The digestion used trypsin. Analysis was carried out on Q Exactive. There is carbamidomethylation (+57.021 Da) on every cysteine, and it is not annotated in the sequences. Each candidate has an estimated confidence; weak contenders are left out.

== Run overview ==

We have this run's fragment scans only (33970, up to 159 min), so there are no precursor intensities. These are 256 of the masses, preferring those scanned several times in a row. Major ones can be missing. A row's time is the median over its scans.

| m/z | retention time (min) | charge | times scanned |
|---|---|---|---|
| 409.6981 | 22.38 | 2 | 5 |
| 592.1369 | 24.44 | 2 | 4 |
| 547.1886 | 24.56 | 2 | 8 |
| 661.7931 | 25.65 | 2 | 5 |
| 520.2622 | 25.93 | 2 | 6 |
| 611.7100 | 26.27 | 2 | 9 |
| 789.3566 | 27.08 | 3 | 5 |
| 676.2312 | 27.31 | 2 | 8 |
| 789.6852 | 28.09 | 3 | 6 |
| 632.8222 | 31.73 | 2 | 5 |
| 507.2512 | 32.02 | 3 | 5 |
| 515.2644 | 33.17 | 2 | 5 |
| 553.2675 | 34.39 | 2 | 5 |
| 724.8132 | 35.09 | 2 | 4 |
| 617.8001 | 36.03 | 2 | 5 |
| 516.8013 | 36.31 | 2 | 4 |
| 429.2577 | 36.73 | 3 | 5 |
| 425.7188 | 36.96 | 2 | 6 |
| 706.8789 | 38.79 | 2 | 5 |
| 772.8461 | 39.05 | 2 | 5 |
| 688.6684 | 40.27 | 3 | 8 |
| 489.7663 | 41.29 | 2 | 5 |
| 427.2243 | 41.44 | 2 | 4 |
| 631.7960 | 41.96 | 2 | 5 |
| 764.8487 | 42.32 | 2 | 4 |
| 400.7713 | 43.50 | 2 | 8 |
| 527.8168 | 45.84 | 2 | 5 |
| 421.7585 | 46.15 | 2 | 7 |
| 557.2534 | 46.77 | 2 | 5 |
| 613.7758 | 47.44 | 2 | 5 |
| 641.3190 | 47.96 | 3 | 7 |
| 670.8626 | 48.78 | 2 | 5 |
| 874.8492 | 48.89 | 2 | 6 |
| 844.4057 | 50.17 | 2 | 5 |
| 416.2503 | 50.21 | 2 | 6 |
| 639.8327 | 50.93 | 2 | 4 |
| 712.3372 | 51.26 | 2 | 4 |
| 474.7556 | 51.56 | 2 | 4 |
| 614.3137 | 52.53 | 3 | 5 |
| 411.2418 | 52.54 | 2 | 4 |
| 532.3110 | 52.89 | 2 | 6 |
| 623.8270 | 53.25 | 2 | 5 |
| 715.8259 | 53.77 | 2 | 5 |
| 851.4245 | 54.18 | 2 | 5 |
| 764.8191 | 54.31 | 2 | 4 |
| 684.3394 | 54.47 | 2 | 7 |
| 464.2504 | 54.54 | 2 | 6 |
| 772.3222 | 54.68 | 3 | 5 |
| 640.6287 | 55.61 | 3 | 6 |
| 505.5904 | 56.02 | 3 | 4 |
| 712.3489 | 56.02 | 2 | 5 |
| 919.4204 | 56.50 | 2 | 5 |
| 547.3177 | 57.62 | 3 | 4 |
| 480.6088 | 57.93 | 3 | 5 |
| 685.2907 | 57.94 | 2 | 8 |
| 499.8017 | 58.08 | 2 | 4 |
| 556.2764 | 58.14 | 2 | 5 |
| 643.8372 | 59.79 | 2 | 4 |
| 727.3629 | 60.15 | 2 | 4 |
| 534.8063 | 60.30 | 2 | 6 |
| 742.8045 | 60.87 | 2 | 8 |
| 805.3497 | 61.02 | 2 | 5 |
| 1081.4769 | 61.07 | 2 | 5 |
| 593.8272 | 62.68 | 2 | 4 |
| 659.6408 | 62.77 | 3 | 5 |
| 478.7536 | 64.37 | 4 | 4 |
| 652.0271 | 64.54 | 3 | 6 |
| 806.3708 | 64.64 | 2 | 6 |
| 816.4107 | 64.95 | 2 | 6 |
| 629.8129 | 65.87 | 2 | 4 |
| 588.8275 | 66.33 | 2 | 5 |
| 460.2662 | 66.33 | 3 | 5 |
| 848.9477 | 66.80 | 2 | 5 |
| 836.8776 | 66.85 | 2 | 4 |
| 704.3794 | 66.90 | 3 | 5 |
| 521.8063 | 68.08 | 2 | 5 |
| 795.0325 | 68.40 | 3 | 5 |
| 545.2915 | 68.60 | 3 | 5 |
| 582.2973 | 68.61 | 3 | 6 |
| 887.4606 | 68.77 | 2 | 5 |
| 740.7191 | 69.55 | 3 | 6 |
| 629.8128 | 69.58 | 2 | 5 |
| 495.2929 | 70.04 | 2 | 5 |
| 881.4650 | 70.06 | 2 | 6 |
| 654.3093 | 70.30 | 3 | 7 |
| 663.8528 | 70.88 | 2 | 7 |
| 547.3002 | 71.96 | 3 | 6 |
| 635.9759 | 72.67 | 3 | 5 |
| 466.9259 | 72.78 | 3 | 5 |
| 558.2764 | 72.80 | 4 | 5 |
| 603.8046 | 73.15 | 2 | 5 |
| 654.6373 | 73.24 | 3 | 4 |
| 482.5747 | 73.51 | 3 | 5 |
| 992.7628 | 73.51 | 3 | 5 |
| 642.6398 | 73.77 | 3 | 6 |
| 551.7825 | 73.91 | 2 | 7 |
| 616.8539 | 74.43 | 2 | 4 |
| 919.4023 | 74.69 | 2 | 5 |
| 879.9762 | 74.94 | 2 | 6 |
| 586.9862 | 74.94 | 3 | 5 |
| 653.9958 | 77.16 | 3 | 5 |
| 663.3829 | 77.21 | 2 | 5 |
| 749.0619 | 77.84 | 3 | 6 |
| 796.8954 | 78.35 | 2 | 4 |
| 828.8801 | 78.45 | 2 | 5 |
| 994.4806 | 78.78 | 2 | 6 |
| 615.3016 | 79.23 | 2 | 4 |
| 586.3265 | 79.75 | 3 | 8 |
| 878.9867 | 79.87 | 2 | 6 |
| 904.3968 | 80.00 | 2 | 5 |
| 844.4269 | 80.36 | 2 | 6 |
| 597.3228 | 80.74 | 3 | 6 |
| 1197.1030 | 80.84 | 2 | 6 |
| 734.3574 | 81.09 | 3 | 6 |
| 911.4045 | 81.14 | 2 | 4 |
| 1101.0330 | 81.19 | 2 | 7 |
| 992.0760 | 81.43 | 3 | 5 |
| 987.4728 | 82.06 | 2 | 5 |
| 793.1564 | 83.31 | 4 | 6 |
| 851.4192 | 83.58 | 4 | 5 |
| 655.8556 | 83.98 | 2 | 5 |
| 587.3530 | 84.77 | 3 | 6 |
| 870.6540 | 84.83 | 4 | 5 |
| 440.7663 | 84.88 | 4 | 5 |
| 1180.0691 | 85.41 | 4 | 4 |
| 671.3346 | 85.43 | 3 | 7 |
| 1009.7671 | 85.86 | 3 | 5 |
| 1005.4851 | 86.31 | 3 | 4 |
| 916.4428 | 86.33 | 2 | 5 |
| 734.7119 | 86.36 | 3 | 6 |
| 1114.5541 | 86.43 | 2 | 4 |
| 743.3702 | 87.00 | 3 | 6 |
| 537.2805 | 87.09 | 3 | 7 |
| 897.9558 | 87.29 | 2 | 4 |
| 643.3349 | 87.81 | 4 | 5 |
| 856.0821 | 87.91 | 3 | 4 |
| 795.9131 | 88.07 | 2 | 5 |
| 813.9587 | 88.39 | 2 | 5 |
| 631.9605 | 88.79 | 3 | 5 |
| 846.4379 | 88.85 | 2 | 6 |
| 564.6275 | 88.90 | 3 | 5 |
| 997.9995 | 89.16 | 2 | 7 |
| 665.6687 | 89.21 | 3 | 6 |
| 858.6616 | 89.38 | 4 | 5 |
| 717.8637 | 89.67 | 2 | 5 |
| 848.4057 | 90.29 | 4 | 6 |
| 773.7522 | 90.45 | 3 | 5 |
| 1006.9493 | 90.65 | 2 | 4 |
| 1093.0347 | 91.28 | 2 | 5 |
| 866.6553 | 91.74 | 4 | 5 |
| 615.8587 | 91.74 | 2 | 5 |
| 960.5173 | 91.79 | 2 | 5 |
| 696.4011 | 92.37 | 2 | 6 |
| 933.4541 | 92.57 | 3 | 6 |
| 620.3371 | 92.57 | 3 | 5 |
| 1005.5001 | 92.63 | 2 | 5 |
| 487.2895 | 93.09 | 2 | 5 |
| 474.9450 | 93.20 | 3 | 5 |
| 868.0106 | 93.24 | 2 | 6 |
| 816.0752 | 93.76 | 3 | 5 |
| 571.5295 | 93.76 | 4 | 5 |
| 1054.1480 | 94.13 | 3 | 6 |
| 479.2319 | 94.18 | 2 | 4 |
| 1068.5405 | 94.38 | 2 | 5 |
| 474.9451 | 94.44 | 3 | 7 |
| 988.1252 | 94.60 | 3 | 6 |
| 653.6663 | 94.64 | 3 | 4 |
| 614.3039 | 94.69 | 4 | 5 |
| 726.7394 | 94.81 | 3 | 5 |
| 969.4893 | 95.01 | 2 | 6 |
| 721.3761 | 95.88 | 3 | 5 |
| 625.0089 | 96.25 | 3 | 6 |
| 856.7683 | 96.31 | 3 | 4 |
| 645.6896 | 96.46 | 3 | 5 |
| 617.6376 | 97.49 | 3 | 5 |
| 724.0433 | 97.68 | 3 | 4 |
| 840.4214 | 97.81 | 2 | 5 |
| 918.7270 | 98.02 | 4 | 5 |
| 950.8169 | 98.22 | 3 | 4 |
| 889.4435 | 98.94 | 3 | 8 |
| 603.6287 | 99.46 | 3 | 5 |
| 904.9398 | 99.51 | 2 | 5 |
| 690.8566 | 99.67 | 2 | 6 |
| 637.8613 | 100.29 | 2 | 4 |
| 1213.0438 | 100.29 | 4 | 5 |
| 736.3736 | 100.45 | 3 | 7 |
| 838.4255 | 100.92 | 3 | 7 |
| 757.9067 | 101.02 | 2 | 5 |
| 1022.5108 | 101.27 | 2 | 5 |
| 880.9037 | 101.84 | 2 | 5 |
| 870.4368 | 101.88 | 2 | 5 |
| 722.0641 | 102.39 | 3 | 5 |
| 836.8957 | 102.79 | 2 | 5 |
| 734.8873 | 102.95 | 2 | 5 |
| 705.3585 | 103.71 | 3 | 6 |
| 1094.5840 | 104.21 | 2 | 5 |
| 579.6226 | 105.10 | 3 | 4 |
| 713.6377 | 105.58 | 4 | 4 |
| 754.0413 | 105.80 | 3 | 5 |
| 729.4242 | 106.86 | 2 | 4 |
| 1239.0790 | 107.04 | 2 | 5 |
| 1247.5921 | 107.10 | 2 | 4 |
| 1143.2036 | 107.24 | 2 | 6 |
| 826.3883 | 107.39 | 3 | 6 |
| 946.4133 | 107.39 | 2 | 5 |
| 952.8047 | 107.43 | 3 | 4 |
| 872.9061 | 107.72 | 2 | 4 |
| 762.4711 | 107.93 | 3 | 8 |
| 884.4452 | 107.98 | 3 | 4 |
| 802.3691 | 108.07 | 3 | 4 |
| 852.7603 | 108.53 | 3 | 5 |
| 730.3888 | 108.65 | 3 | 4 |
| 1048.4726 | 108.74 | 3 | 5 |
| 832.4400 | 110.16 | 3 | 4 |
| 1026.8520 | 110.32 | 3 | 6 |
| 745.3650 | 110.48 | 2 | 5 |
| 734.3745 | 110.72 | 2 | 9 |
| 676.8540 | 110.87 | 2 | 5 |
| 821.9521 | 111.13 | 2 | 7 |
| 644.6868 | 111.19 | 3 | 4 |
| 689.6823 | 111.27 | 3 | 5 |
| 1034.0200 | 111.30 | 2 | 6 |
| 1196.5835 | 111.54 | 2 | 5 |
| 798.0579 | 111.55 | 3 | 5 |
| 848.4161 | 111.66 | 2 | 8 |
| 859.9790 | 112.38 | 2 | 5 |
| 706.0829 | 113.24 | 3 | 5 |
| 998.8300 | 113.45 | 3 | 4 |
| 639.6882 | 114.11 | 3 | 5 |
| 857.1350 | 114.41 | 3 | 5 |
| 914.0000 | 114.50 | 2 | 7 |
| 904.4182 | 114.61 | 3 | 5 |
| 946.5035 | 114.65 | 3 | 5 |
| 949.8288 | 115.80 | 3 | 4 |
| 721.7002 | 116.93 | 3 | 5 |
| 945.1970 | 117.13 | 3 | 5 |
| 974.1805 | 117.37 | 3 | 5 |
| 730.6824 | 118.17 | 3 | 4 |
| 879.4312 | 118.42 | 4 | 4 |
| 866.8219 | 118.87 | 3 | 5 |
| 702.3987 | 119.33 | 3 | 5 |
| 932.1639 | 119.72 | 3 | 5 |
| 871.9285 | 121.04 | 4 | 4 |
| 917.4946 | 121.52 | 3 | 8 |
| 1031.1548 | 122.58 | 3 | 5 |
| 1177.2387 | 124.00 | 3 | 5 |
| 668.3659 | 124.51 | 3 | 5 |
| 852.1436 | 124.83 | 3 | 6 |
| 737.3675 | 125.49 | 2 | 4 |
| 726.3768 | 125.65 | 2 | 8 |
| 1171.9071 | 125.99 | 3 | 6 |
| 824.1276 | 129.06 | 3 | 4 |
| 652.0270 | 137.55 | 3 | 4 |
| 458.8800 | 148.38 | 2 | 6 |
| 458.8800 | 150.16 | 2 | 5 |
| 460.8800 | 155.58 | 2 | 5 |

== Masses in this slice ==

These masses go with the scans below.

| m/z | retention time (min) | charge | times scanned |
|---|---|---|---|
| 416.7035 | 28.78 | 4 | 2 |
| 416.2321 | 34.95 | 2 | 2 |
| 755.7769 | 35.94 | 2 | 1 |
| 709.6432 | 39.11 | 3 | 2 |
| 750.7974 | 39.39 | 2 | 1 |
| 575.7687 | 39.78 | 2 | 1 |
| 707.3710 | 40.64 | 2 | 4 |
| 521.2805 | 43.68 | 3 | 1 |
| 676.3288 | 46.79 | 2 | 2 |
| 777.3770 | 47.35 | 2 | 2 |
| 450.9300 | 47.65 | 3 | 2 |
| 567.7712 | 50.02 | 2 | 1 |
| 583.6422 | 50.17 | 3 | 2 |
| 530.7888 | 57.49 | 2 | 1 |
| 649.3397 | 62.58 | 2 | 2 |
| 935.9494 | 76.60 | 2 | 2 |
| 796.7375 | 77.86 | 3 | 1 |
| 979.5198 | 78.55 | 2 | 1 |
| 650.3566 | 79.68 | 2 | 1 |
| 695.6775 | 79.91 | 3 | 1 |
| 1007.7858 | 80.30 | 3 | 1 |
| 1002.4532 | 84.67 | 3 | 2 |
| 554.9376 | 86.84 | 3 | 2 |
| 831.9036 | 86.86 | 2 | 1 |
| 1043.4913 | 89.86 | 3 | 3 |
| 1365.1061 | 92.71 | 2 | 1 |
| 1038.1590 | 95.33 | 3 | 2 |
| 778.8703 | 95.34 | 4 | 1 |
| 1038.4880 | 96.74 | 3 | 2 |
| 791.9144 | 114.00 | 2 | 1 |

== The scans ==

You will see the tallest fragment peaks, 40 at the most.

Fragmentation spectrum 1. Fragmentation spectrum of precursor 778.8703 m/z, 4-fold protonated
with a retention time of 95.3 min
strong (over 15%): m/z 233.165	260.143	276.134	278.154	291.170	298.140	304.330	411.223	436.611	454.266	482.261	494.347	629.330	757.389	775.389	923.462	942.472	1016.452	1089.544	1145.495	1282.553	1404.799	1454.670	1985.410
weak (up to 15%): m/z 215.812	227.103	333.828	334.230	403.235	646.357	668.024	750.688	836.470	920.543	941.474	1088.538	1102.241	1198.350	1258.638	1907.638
Labelled peaks:
y2 278.154
y8 1016.452
y9 1145.495
y10 1282.553
b3 298.140
b5 482.261
b6 629.330
b7 757.389
b9 941.474
b10 1088.538
b12 1258.638
y2-H2O 260.143
b9-H2O 923.462
a5 454.266
int(PE) 227.103
int(FQ) 276.134
int(PEAL) 411.223
Call: APEALFQPSFLGMEAAGIHETCYNSIMK (probable)

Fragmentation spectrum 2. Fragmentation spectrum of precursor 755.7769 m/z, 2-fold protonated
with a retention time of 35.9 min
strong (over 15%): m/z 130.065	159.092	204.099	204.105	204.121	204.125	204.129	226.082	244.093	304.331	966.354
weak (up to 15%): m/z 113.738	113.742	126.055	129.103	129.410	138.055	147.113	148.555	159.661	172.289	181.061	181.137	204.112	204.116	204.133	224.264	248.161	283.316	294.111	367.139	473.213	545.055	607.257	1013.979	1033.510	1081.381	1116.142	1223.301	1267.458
Labelled peaks:
y1 147.113
y2 248.161
y5 607.257
y8 966.354
y9 1081.381
y10 1267.458
b2 244.093
y1-H2O 129.103
b2-H2O 226.082
imm. W 159.092
Call: ENWDDEDEDDTK (confident)

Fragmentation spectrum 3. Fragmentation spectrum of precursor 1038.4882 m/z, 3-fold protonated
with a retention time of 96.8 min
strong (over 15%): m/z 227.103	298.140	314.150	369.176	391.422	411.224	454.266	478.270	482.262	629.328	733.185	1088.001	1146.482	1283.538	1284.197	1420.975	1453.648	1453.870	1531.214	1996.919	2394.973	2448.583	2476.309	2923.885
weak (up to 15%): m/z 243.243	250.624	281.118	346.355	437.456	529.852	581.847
Compared with scan 1, this peptide measures about 0.99 Da heavier. Shared peaks include that scan's b3, b5 and b6. Shifted by that mass: scan 1's y9 to 1146.482, y10 to 1283.538.
Labelled peaks:
y4 478.270
y9 1146.482
y10 1283.538
y12 1453.648
b3 298.140
b4 369.176
b5 482.262
b6 629.328
a5 454.266
int(PE) 227.103
int(PEAL) 411.224
Call: APEALFQPSFLGMEAAGIHETCYN[Deamidated]SIMK (probable)

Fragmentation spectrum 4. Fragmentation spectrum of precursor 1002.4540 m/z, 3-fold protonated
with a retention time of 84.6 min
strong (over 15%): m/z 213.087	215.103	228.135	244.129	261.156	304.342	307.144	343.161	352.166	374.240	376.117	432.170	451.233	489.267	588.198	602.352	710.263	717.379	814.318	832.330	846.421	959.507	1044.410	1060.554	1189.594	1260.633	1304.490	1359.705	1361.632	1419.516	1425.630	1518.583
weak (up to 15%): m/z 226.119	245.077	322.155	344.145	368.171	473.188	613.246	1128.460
Labelled peaks:
y2 261.156
y3 374.240
y4 489.267
y5 602.352
y6 717.379
y7 846.421
y8 959.507
y9 1060.554
y10 1189.594
y11 1260.633
y12 1359.705
b3 432.170
b7 832.330
b9 1044.410
b11 1304.490
b12 1419.516
b12++ 710.263
b13 1518.583
y2-NH3 244.129
b3-CH4SO 368.171
b7-H2O 814.318
int(PD) 213.087
int(DV) 215.103
int(VQ) 228.135
int(ED) 245.077
int(DVQ) 343.161
int(EDV) 344.145
int(DME) 376.117
int(EDID) 473.188
int(PDMED) 588.198
int(PESSPD) 613.246
Call: FM[Oxidation]HPESSPDMEDVQVAETIEDIDLNK (confident)

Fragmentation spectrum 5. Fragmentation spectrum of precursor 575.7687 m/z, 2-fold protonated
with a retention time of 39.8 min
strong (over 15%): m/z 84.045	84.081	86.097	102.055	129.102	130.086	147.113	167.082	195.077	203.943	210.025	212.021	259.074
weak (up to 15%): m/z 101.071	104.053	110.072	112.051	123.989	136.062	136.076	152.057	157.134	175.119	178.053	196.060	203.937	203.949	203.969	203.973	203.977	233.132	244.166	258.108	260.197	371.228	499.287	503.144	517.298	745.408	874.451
Labelled peaks:
y1 147.113
y2 260.197
y4 517.298
y6 745.408
y7 874.451
y1-H2O 129.102
y1-NH3 130.086
y3-H2O 371.228
y4-H2O 499.287
b2-H2O 259.074
b4-H2O 503.144
a1 102.055
imm. E-H2O 84.045
imm. K-NH3 84.081
imm. L/I 86.097
imm. Q 101.071
imm. M 104.053
Call: EM[Oxidation]EDLQEIK (confident)

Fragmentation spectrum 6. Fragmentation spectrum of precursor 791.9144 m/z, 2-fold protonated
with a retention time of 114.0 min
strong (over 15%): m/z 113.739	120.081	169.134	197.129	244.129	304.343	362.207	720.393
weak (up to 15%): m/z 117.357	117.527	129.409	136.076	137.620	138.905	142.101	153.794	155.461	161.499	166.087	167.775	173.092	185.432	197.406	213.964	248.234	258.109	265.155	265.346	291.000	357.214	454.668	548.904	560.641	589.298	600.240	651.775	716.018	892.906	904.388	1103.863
Labelled peaks:
y1 166.087
y2 265.155
y3 362.207
b2 173.092
b3 244.129
b4 357.214
b7 720.393
b6-H2O 589.298
int(AGE) 258.109
imm. F 120.081
imm. Y 136.076
Call: TAALSYLIAGEMPVF (confident)

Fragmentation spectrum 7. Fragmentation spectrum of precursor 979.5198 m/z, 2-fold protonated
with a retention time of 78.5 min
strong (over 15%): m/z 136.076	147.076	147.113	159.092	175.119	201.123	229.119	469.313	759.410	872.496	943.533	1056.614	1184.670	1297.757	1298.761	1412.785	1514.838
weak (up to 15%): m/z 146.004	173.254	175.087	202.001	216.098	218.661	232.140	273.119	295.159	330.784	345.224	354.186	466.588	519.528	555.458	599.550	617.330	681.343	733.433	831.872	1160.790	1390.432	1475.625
Labelled peaks:
y1 175.119
y2 232.140
y3 345.224
y7 759.410
y8 872.496
y9 943.533
y10 1056.614
y11 1184.670
y12 1297.757
y13 1412.785
int(SGQ) 273.119
y12 13C 1298.761
Call: ATSGQTDLQLALNTAQLGR (confident)

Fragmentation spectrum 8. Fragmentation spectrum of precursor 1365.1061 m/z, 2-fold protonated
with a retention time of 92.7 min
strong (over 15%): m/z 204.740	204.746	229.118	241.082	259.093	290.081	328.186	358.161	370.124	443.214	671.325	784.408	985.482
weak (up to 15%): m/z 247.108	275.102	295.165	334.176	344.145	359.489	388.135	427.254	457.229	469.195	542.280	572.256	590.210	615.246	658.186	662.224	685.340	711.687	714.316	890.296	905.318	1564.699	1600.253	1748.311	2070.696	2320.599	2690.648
Labelled peaks: nothing assigned
Call: no reliable match

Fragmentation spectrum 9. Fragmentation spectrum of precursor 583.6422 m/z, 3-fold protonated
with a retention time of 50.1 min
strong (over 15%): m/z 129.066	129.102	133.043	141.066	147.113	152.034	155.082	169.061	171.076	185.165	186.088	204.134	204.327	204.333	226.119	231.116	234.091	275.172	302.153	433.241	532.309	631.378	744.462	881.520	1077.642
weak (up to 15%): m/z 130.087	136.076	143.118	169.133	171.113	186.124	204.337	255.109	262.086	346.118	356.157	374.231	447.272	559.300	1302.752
Labelled peaks:
y1 147.113
y2 204.134
y3 275.172
y5 433.241
y6 532.309
y7 631.378
y8 744.462
y9 881.520
y11 1077.642
y14 1302.752
b2 186.088
b3 346.118
y1-H2O 129.102
y1-NH3 130.087
y2-H2O 186.124
b2-NH3 169.061
int(GA) 129.066
int(PG) 155.082
int(PGA) 226.119
int(CT-CO) 234.091
int(CT) 262.086
int(PVHI) 447.272
int(PGAPVH) 559.300
imm. C(cam) 133.043
Call: GQCTPGAPVHIVVGTAGK (confident)

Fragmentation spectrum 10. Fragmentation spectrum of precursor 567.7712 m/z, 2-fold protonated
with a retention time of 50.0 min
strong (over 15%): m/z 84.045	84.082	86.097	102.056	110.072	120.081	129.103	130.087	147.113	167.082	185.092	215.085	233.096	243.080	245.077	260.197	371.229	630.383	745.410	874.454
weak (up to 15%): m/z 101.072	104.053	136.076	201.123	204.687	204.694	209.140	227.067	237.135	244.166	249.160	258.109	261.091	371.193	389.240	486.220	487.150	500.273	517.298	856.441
Compared with scan 5, the neutral mass is about 15.99 Da lighter. Recurring here: that scan's y1, y2, y4, y6 and y7.
Labelled peaks:
y1 147.113
y2 260.197
y3 389.240
y4 517.298
y5 630.383
y6 745.410
y7 874.454
b2 261.091
y1-H2O 129.103
y1-NH3 130.087
y3-H2O 371.229
y4-NH3 500.273
y7-H2O 856.441
b2-H2O 243.080
b4-H2O 487.150
a1 102.056
a2 233.096
int(ED-H2O) 227.067
int(ED) 245.077
int(QE) 258.109
int(LQE) 371.193
int(EDLQ) 486.220
imm. E-H2O 84.045
imm. K-NH3 84.082
imm. L/I 86.097
imm. Q 101.072
imm. M 104.053
Call: EMEDLQEIK (confident)

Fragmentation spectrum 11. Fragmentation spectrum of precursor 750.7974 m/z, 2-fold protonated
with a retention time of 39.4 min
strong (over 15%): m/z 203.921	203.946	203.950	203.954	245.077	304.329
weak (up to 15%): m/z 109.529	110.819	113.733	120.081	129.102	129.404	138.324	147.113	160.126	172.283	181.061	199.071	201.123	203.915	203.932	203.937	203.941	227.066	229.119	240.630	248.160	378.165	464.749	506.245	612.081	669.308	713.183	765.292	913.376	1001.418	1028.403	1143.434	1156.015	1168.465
Labelled peaks:
y1 147.113
y2 248.160
y4 506.245
y5 669.308
y7 913.376
y8 1028.403
y9 1143.434
b2 245.077
y1-H2O 129.102
b2-H2O 227.066
Call: EDLDDDEYEETK (confident)

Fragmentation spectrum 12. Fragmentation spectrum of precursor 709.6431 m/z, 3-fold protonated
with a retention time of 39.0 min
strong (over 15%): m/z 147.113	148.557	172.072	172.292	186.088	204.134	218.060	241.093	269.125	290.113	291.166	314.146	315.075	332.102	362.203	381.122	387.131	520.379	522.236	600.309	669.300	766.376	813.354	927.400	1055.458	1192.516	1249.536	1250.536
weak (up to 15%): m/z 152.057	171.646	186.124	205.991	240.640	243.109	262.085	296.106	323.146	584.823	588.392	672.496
Labelled peaks:
y1 147.113
y2 204.134
y3 291.166
y4 362.203
y5 522.236
y6 669.300
y8 813.354
y9 927.400
y10 1055.458
y11 1192.516
y12 1249.536
b4 314.146
y2-H2O 186.124
int(NG) 172.072
int(AN) 186.088
int(GC) 218.060
int(QN) 243.109
int(QGH) 323.146
int(NGC) 332.102
int(GCY) 381.122
y12 13C 1250.536
Call: AANGCYIQGHQNGSFCASGK (confident)

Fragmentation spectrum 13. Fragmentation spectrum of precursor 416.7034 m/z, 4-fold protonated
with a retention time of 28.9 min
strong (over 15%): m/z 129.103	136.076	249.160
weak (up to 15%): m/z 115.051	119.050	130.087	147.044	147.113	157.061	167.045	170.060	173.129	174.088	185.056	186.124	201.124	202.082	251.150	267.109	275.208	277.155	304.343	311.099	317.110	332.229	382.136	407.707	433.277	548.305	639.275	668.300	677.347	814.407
Labelled peaks:
y1 147.113
y2 275.208
y3 332.229
y4 433.277
y5 548.305
y6 677.347
y7 814.407
y7++ 407.707
b2 277.155
y1-H2O 129.103
y1-NH3 130.087
a2 249.160
int(LS-CO) 173.129
int(SN-CO) 174.088
int(GK) 186.124
int(LS) 201.124
int(SN) 202.082
int(LH) 251.150
int(HE) 267.109
int(SND) 317.110
int(HED) 382.136
imm. Y 136.076
Call: YLSNDGSLHEDTGKK (confident)

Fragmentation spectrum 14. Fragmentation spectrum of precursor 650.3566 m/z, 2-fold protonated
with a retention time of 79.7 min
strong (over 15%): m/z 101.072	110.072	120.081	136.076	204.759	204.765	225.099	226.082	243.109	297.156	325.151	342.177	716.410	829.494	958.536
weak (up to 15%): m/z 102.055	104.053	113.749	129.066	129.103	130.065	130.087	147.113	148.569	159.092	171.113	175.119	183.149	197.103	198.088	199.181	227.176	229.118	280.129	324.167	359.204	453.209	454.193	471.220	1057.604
Labelled peaks:
y1 175.119
y3 359.204
y6 716.410
y7 829.494
y8 958.536
y9 1057.604
b2 243.109
b3 342.177
b4 471.220
b2-H2O 225.099
b2-NH3 226.082
b3-H2O 324.167
b3-NH3 325.151
b4-H2O 453.209
b4-NH3 454.193
a1 101.072
int(VE) 229.118
imm. E 102.055
imm. F 120.081
Call: QNVEIPFLP[Oxidation]AR (likely)

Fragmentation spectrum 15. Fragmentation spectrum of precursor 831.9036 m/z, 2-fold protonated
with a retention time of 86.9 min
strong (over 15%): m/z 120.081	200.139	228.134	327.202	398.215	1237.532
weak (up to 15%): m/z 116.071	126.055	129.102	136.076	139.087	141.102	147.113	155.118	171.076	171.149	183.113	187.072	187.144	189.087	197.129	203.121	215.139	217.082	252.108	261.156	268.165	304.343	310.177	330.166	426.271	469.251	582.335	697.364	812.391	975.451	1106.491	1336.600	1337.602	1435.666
Labelled peaks:
y1 147.113
y2 261.156
y3 398.215
y4 469.251
y5 582.335
y6 697.364
y7 812.391
y8 975.451
y9 1106.491
y10 1237.532
y11 1336.600
y12 1435.666
b2 228.134
b3 327.202
b4 426.271
y1-H2O 129.102
b3-NH3 310.177
a2 200.139
int(HN) 252.108
imm. Y 136.076
y11 13C 1337.602
Call: NIVVMMYDDIAHNK (confident)

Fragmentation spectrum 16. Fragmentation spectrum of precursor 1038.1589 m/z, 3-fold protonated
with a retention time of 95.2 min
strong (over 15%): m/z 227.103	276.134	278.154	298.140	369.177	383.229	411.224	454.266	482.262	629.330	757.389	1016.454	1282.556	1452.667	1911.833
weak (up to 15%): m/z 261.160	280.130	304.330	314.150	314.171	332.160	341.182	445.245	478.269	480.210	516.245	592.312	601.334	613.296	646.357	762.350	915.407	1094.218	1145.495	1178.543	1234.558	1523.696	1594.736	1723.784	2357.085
The same neutral mass as scan 1, at another charge and at about the same time. The peaks in common include scan 1's b3, b5, b6, b7, y2, y8, y9 and y10.
Labelled peaks:
y2 278.154
y4 478.269
y5 592.312
y7 915.407
y8 1016.454
y9 1145.495
y10 1282.556
y12 1452.667
y13 1523.696
y13++ 762.350
y14 1594.736
y15 1723.784
y17 1911.833
y21++ 1178.543
b3 298.140
b4 369.177
b5 482.262
b6 629.330
b7 757.389
b3-H2O 280.130
a4 341.182
a5 454.266
a6 601.334
int(PE) 227.103
int(LF) 261.160
int(FQ) 276.134
int(PSF-H2O) 314.150
int(EAL) 314.171
int(PSF) 332.160
int(PEAL) 411.224
int(PSFL) 445.245
Call: APEALFQPSFLGMEAAGIHETCYNSIMK (confident)

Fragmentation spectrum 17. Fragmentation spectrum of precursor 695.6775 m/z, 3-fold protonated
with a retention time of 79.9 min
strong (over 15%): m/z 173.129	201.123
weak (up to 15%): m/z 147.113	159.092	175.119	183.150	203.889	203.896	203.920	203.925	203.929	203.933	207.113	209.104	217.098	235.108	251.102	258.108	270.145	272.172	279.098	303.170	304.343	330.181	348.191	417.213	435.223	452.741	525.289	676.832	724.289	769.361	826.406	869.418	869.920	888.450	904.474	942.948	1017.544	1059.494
Labelled peaks:
y1 175.119
y2 272.172
y7 904.474
y7++ 452.741
y14++ 769.361
y16++ 869.418
y17++ 942.948
b2 201.123
b3 348.191
b4 435.223
y4-NH3 525.289
y9-NH3 1059.494
b3-H2O 330.181
b4-H2O 417.213
a2 173.129
int(FS-CO) 207.113
int(FS-H2O) 217.098
int(FS) 235.108
int(GEA) 258.108
Call: SLFSIGEAGFGDSQFNRPR (probable)

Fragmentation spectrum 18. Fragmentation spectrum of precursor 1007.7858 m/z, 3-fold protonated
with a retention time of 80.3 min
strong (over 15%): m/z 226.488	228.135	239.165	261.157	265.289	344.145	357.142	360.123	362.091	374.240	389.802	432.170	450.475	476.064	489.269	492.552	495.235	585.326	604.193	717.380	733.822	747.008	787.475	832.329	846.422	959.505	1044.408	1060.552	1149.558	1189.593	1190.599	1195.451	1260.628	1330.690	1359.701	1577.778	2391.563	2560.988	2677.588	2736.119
Relative to scan 4, the neutral mass is about 16.00 Da heavier. Shared peaks include that scan's y4, y6, y7, y8, y9, y10, y11 and y12.
Labelled peaks:
y2 261.157
y3 374.240
y4 489.269
y6 717.380
y7 846.422
y8 959.505
y9 1060.552
y10 1189.593
y11 1260.628
y12 1359.701
b3 432.170
b7 832.329
b9 1044.408
y5-NH3 585.326
int(VQ) 228.135
int(EDV) 344.145
int(PDM[Oxidation]) 360.123
int(PDM[Oxidation]ED) 604.193
y10 13C 1190.599
Call: FM[Oxidation]HPESSPDM[Oxidation]EDVQVAETIEDIDLNK (confident)

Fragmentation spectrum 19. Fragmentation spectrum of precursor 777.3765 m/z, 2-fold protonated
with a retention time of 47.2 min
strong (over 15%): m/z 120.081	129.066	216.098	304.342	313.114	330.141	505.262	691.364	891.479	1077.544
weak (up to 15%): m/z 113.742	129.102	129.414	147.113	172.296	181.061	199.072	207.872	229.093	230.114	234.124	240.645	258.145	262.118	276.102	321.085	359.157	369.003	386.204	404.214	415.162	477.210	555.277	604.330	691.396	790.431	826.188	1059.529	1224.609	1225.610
Labelled peaks:
y1 147.113
y3 404.214
y4 505.262
y5 604.330
y6 691.364
y7 790.431
y8 891.479
y10 1077.544
y11 1224.609
b2 216.098
b3 330.141
b4 477.210
y1-H2O 129.102
y2-H2O 258.145
y3-H2O 386.204
y10-H2O 1059.529
b2-NH3 199.072
b3-NH3 313.114
int(NN) 229.093
int(TQ) 230.114
int(NF-CO) 234.124
int(NF) 262.118
int(TQE) 359.157
imm. F 120.081
y11 13C 1225.610
Call: TNNFGETVSVTQEK (confident)

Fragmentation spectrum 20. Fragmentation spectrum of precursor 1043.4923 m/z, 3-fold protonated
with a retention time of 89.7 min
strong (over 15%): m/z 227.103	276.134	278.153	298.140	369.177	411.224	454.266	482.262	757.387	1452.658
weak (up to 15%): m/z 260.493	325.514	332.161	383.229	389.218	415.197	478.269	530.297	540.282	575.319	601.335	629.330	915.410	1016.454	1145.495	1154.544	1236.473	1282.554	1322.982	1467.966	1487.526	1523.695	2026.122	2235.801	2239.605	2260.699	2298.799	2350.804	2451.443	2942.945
Relative to scan 16, the neutral mass is about 16.00 Da heavier. The peaks in common include that scan's y2, y4, y7, y8, y9, y10, y12 and y13.
Labelled peaks:
y2 278.153
y4 478.269
y7 915.410
y8 1016.454
y9 1145.495
y10 1282.554
y12 1452.658
y13 1523.695
b3 298.140
b4 369.177
b5 482.262
b6 629.330
b7 757.387
a5 454.266
a6 601.335
int(PE) 227.103
int(FQ) 276.134
int(PSF) 332.161
int(LFQ) 389.218
int(PEAL) 411.224
Call: APEALFQPSFLGM[Oxidation]EAAGIHETCYNSIMK (probable)

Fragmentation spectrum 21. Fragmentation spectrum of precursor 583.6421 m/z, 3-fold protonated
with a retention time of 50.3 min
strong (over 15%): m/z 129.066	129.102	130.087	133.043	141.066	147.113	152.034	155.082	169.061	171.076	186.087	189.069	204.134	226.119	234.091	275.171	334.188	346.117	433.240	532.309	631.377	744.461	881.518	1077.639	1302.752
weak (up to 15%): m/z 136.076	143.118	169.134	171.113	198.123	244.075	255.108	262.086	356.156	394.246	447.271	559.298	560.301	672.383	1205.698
Same precursor as scan 9 and at about the same time. Shared peaks include scan 9's y3, y5, y6, y7, y8, y9, y11 and y14.
Labelled peaks:
y1 147.113
y2 204.134
y3 275.171
y5 433.240
y6 532.309
y7 631.377
y8 744.461
y9 881.518
y11 1077.639
y13 1205.698
y14 1302.752
b2 186.087
b3 346.117
y1-H2O 129.102
y1-NH3 130.087
b2-NH3 169.061
int(GA) 129.066
int(PG) 155.082
int(PGA) 226.119
int(CT-CO) 234.091
int(CT-H2O) 244.075
int(CT) 262.086
int(PVH) 334.188
int(PVHI) 447.271
int(PGAPVH) 559.298
imm. C(cam) 133.043
Call: GQCTPGAPVHIVVGTAGK (confident)

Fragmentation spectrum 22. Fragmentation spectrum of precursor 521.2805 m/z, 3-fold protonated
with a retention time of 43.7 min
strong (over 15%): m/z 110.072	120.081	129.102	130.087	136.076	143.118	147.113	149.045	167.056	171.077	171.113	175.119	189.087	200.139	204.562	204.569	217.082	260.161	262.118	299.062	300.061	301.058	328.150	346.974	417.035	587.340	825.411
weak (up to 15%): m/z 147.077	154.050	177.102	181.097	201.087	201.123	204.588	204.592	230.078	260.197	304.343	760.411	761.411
Labelled peaks:
y1 147.113
y2 260.197
y5 587.340
b2 200.139
y1-H2O 129.102
y1-NH3 130.087
int(PTE) 328.150
imm. Y 136.076
Call: AKQDLQYQPTELK (probable)

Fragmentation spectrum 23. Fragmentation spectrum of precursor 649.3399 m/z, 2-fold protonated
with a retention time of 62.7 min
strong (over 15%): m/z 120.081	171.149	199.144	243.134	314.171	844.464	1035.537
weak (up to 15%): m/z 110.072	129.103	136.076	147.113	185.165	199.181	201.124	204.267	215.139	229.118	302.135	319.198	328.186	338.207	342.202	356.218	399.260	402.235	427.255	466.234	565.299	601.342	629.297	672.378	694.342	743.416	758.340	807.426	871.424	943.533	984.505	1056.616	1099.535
Labelled peaks:
y1 147.113
y3 319.198
y4 466.234
y5 629.297
y6 758.340
y7 871.424
y8 984.505
y9 1099.535
b2 199.144
b3 314.171
b4 427.255
y1-H2O 129.103
y4-CH4SO 402.235
y5-CH4SO 565.299
y6-CH4SO 694.342
y7-CH4SO 807.426
y9-CH4SO 1035.537
a2 171.149
a4 399.260
int(DL-CO) 201.124
int(DL) 229.118
int(VDL) 328.186
int(DLI) 342.202
imm. Y 136.076
Call: VVDLIEYM[Oxidation]ATK (confident)
Likely also present: EILVTAAAQGIGR (2+, m/z 649.88): b2 243.134, b3 356.218, y6 601.342, y7 672.378, y8 743.416, y9 844.464, y10 943.533, y11 1056.616

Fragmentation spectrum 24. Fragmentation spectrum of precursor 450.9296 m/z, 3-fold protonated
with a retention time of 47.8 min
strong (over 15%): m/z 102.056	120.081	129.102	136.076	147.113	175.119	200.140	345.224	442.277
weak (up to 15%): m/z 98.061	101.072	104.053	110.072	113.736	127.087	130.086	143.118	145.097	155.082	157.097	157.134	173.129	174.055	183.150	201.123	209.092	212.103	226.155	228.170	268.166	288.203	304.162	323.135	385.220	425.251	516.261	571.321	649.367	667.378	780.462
Labelled peaks:
y1 175.119
y2 288.203
y3 345.224
y4 442.277
y5 571.321
b2 228.170
b7 667.378
b8 780.462
y4-NH3 425.251
b7-H2O 649.367
int(GPG) 212.103
int(PGI) 268.166
imm. E 102.056
Call: VKVEGPGIEPGIR (confident)

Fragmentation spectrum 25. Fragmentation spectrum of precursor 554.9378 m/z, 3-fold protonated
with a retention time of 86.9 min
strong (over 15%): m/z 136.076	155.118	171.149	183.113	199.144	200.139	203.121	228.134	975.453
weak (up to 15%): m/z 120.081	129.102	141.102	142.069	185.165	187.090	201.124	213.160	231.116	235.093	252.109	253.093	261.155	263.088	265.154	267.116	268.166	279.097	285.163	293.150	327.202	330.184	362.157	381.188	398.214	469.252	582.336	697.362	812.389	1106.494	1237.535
Same neutral mass as scan 15, at another charge and at about the same time. The peaks in common include that scan's y3, y4, y5, y6, y7, y8, y9 and y10.
Labelled peaks:
y2 261.155
y3 398.214
y4 469.252
y5 582.336
y6 697.362
y7 812.389
y8 975.453
y9 1106.494
y10 1237.535
b2 228.134
b3 327.202
y1-H2O 129.102
y3-NH3 381.188
a2 200.139
int(VV-CO) 171.149
int(IV-CO) 185.165
int(VV) 199.144
int(VM-CO) 203.121
int(IV) 213.160
int(VM) 231.116
int(MM-CO) 235.093
int(HN) 252.109
int(MM) 263.088
int(YD) 279.097
int(VVM) 330.184
int(VMM) 362.157
imm. Y 136.076
Call: NIVVMMYDDIAHNK (confident)

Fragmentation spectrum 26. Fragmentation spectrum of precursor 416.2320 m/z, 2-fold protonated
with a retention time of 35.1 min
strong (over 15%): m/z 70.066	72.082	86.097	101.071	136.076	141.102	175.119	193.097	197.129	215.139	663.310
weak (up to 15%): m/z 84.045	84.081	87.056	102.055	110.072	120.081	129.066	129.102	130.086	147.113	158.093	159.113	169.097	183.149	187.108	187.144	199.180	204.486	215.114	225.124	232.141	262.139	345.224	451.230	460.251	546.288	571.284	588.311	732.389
Labelled peaks:
y1 147.113
y2 262.139
y5 546.288
y7 732.389
b2 187.108
y1-H2O 129.102
y1-NH3 130.086
b2-H2O 169.097
a2 159.113
imm. V 72.082
imm. K-NH3 84.081
imm. L/I 86.097
imm. N 87.056
Call: VSVNGLDK (confident)

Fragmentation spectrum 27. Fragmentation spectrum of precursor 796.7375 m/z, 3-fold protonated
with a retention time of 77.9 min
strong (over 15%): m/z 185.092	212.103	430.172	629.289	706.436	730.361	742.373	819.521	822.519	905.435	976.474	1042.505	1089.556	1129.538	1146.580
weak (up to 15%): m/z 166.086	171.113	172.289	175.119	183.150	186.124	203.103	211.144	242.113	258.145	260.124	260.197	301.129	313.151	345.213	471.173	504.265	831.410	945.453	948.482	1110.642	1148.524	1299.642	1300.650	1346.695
Labelled peaks:
y2 260.197
y4 504.265
y6 730.361
y7 831.410
y8 945.453
y9 1042.505
y10 1129.538
y12 1299.642
b6 742.373
b7 905.435
b8 976.474
b9 1089.556
b10 1146.580
b12 1346.695
b5-H2O++ 313.151
a8 948.482
int(IG) 171.113
int(SP) 185.092
int(PN) 212.103
int(GLS) 258.145
int(PEDE) 471.173
y12 13C 1300.650
Call: ERDID[Methyl]VYAIGLSPNTPEDELK (unlikely); alternatively ERD[Methyl]IDVYAIGLSPNTPEDELK (unlikely); alternatively ER[Methyl]DIDVYAIGLSPNTPEDELK (unlikely); alternatively E[Methyl]RDIDVYAIGLSPNTPEDELK (unlikely)

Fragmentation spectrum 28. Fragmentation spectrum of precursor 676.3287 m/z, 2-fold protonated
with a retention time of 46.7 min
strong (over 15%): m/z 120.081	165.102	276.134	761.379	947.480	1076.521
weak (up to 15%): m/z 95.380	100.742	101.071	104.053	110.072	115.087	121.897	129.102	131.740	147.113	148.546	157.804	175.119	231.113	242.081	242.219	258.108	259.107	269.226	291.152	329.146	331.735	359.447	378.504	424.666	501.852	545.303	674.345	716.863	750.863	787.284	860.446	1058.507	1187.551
Labelled peaks:
y1 175.119
y4 545.303
y5 674.345
y6 761.379
y7 860.446
y8 947.480
y9 1076.521
b2 276.134
y9-H2O 1058.507
y10-NH3 1187.551
b2-NH3 259.107
int(QE) 258.108
imm. Q 101.071
imm. F 120.081
Call: FQESVSEEQLR (confident)

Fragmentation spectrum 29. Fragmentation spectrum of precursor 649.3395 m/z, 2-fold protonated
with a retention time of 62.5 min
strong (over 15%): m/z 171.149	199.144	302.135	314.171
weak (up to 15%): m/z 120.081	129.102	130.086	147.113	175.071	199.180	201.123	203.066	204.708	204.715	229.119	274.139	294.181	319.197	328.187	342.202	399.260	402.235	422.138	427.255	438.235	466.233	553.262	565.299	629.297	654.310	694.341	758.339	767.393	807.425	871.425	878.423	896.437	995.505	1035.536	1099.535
The same precursor as scan 23 and at about the same time. The peaks in common include scan 23's b4, y1, y3, y4, y5, y6, y7 and y9.
Labelled peaks:
y1 147.113
y3 319.197
y4 466.233
y5 629.297
y6 758.339
y7 871.425
y9 1099.535
b2 199.144
b3 314.171
b4 427.255
y1-H2O 129.102
y1-NH3 130.086
y4-CH4SO 402.235
y5-CH4SO 565.299
y6-CH4SO 694.341
y7-CH4SO 807.425
y9-CH4SO 1035.536
a2 171.149
a4 399.260
int(DL-CO) 201.123
int(DL) 229.119
int(VDL) 328.187
int(DLI) 342.202
Call: VVDLIEYM[Oxidation]ATK (confident)

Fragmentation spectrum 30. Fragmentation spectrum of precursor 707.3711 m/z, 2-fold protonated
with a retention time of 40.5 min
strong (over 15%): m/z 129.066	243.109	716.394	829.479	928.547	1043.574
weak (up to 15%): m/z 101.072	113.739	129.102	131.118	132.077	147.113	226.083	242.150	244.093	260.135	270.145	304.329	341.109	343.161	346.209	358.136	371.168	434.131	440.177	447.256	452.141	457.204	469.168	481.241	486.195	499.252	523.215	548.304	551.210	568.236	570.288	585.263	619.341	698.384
Labelled peaks:
y1 147.113
y4 346.209
y5 447.256
y6 548.304
y7 619.341
y8 716.394
y9 829.479
y10 928.547
y11 1043.574
b2 129.066
b3 243.109
b4 371.168
b5 486.195
b6 585.263
y1-H2O 129.102
y8-H2O 698.384
b3-NH3 226.083
b5-NH3 469.168
b6-NH3 568.236
a2 101.072
int(QN[Deamidated]) 244.093
int(PAT) 270.145
int(QN[Deamidated]V) 343.161
int(NQN[Deamidated]) 358.136
int(NQN[Deamidated]V) 457.204
int(PATTGA) 499.252
Call: GANQN[Deamidated]VIPATTGAAK (confident)

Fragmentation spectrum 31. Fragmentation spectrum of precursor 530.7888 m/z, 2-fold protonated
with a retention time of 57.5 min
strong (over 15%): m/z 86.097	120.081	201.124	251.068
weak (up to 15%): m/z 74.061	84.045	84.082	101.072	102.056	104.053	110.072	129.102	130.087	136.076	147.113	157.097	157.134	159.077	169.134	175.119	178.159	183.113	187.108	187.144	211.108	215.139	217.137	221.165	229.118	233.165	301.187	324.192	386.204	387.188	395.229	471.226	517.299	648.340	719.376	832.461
Labelled peaks:
y1 147.113
y4 517.299
y5 648.340
y6 719.376
y7 832.461
b2 229.118
y1-H2O 129.102
y1-NH3 130.087
y3-H2O 386.204
y3-NH3 387.188
b2-H2O 211.108
b3-H2O 324.192
b4-H2O 395.229
a1 102.056
a2 201.124
imm. E-H2O 84.045
imm. K-NH3 84.082
imm. L/I 86.097
imm. Q 101.072
imm. M 104.053
Call: EVLAMIQEK (confident)

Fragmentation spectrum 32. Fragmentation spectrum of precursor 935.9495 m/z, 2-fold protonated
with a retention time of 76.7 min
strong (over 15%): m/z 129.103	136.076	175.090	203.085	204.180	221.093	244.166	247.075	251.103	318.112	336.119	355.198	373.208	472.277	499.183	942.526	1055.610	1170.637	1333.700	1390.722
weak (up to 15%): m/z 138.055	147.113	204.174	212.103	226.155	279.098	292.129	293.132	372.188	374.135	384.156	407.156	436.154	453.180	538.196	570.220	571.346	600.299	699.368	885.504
Labelled peaks: nothing assigned
Call: no confident match

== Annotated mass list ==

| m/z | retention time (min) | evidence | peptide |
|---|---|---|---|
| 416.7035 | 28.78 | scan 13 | YLSNDGSLHEDTGKK |
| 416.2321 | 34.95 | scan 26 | VSVNGLDK |
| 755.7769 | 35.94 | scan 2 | ENWDDEDEDDTK |
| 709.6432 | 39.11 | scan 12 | AANGCYIQGHQNGSFCASGK |
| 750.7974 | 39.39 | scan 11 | EDLDDDEYEETK |
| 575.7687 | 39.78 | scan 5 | EM[Oxidation]EDLQEIK |
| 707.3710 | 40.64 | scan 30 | GANQN[Deamidated]VIPATTGAAK |
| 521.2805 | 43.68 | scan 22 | AKQDLQYQPTELK |
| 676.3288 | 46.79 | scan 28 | FQESVSEEQLR |
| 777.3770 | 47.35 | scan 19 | TNNFGETVSVTQEK |
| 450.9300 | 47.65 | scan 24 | VKVEGPGIEPGIR |
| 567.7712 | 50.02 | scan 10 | EMEDLQEIK |
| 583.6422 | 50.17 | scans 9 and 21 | GQCTPGAPVHIVVGTAGK |
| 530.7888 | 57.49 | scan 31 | EVLAMIQEK |
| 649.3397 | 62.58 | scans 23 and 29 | VVDLIEYM[Oxidation]ATK |
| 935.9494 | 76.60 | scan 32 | no label |
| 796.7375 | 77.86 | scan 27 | ERDID[Methyl]VYAIGLSPNTPEDELK (only a guess) |
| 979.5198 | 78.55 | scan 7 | ATSGQTDLQLALNTAQLGR |
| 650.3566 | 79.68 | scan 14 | QNVEIPFLP[Oxidation]AR (uncertain) |
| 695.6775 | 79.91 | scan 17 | SLFSIGEAGFGDSQFNRPR |
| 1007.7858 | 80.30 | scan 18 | FM[Oxidation]HPESSPDM[Oxidation]EDVQVAETIEDIDLNK |
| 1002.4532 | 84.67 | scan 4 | FM[Oxidation]HPESSPDMEDVQVAETIEDIDLNK |
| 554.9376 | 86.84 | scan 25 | NIVVMMYDDIAHNK |
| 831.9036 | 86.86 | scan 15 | NIVVMMYDDIAHNK |
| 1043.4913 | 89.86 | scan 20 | APEALFQPSFLGM[Oxidation]EAAGIHETCYNSIMK |
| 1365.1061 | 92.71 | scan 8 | no label |
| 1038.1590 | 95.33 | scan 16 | APEALFQPSFLGMEAAGIHETCYNSIMK |
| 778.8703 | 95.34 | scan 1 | APEALFQPSFLGMEAAGIHETCYNSIMK |
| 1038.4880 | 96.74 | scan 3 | APEALFQPSFLGMEAAGIHETCYN[Deamidated]SIMK |
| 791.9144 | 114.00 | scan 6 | TAALSYLIAGEMPVF |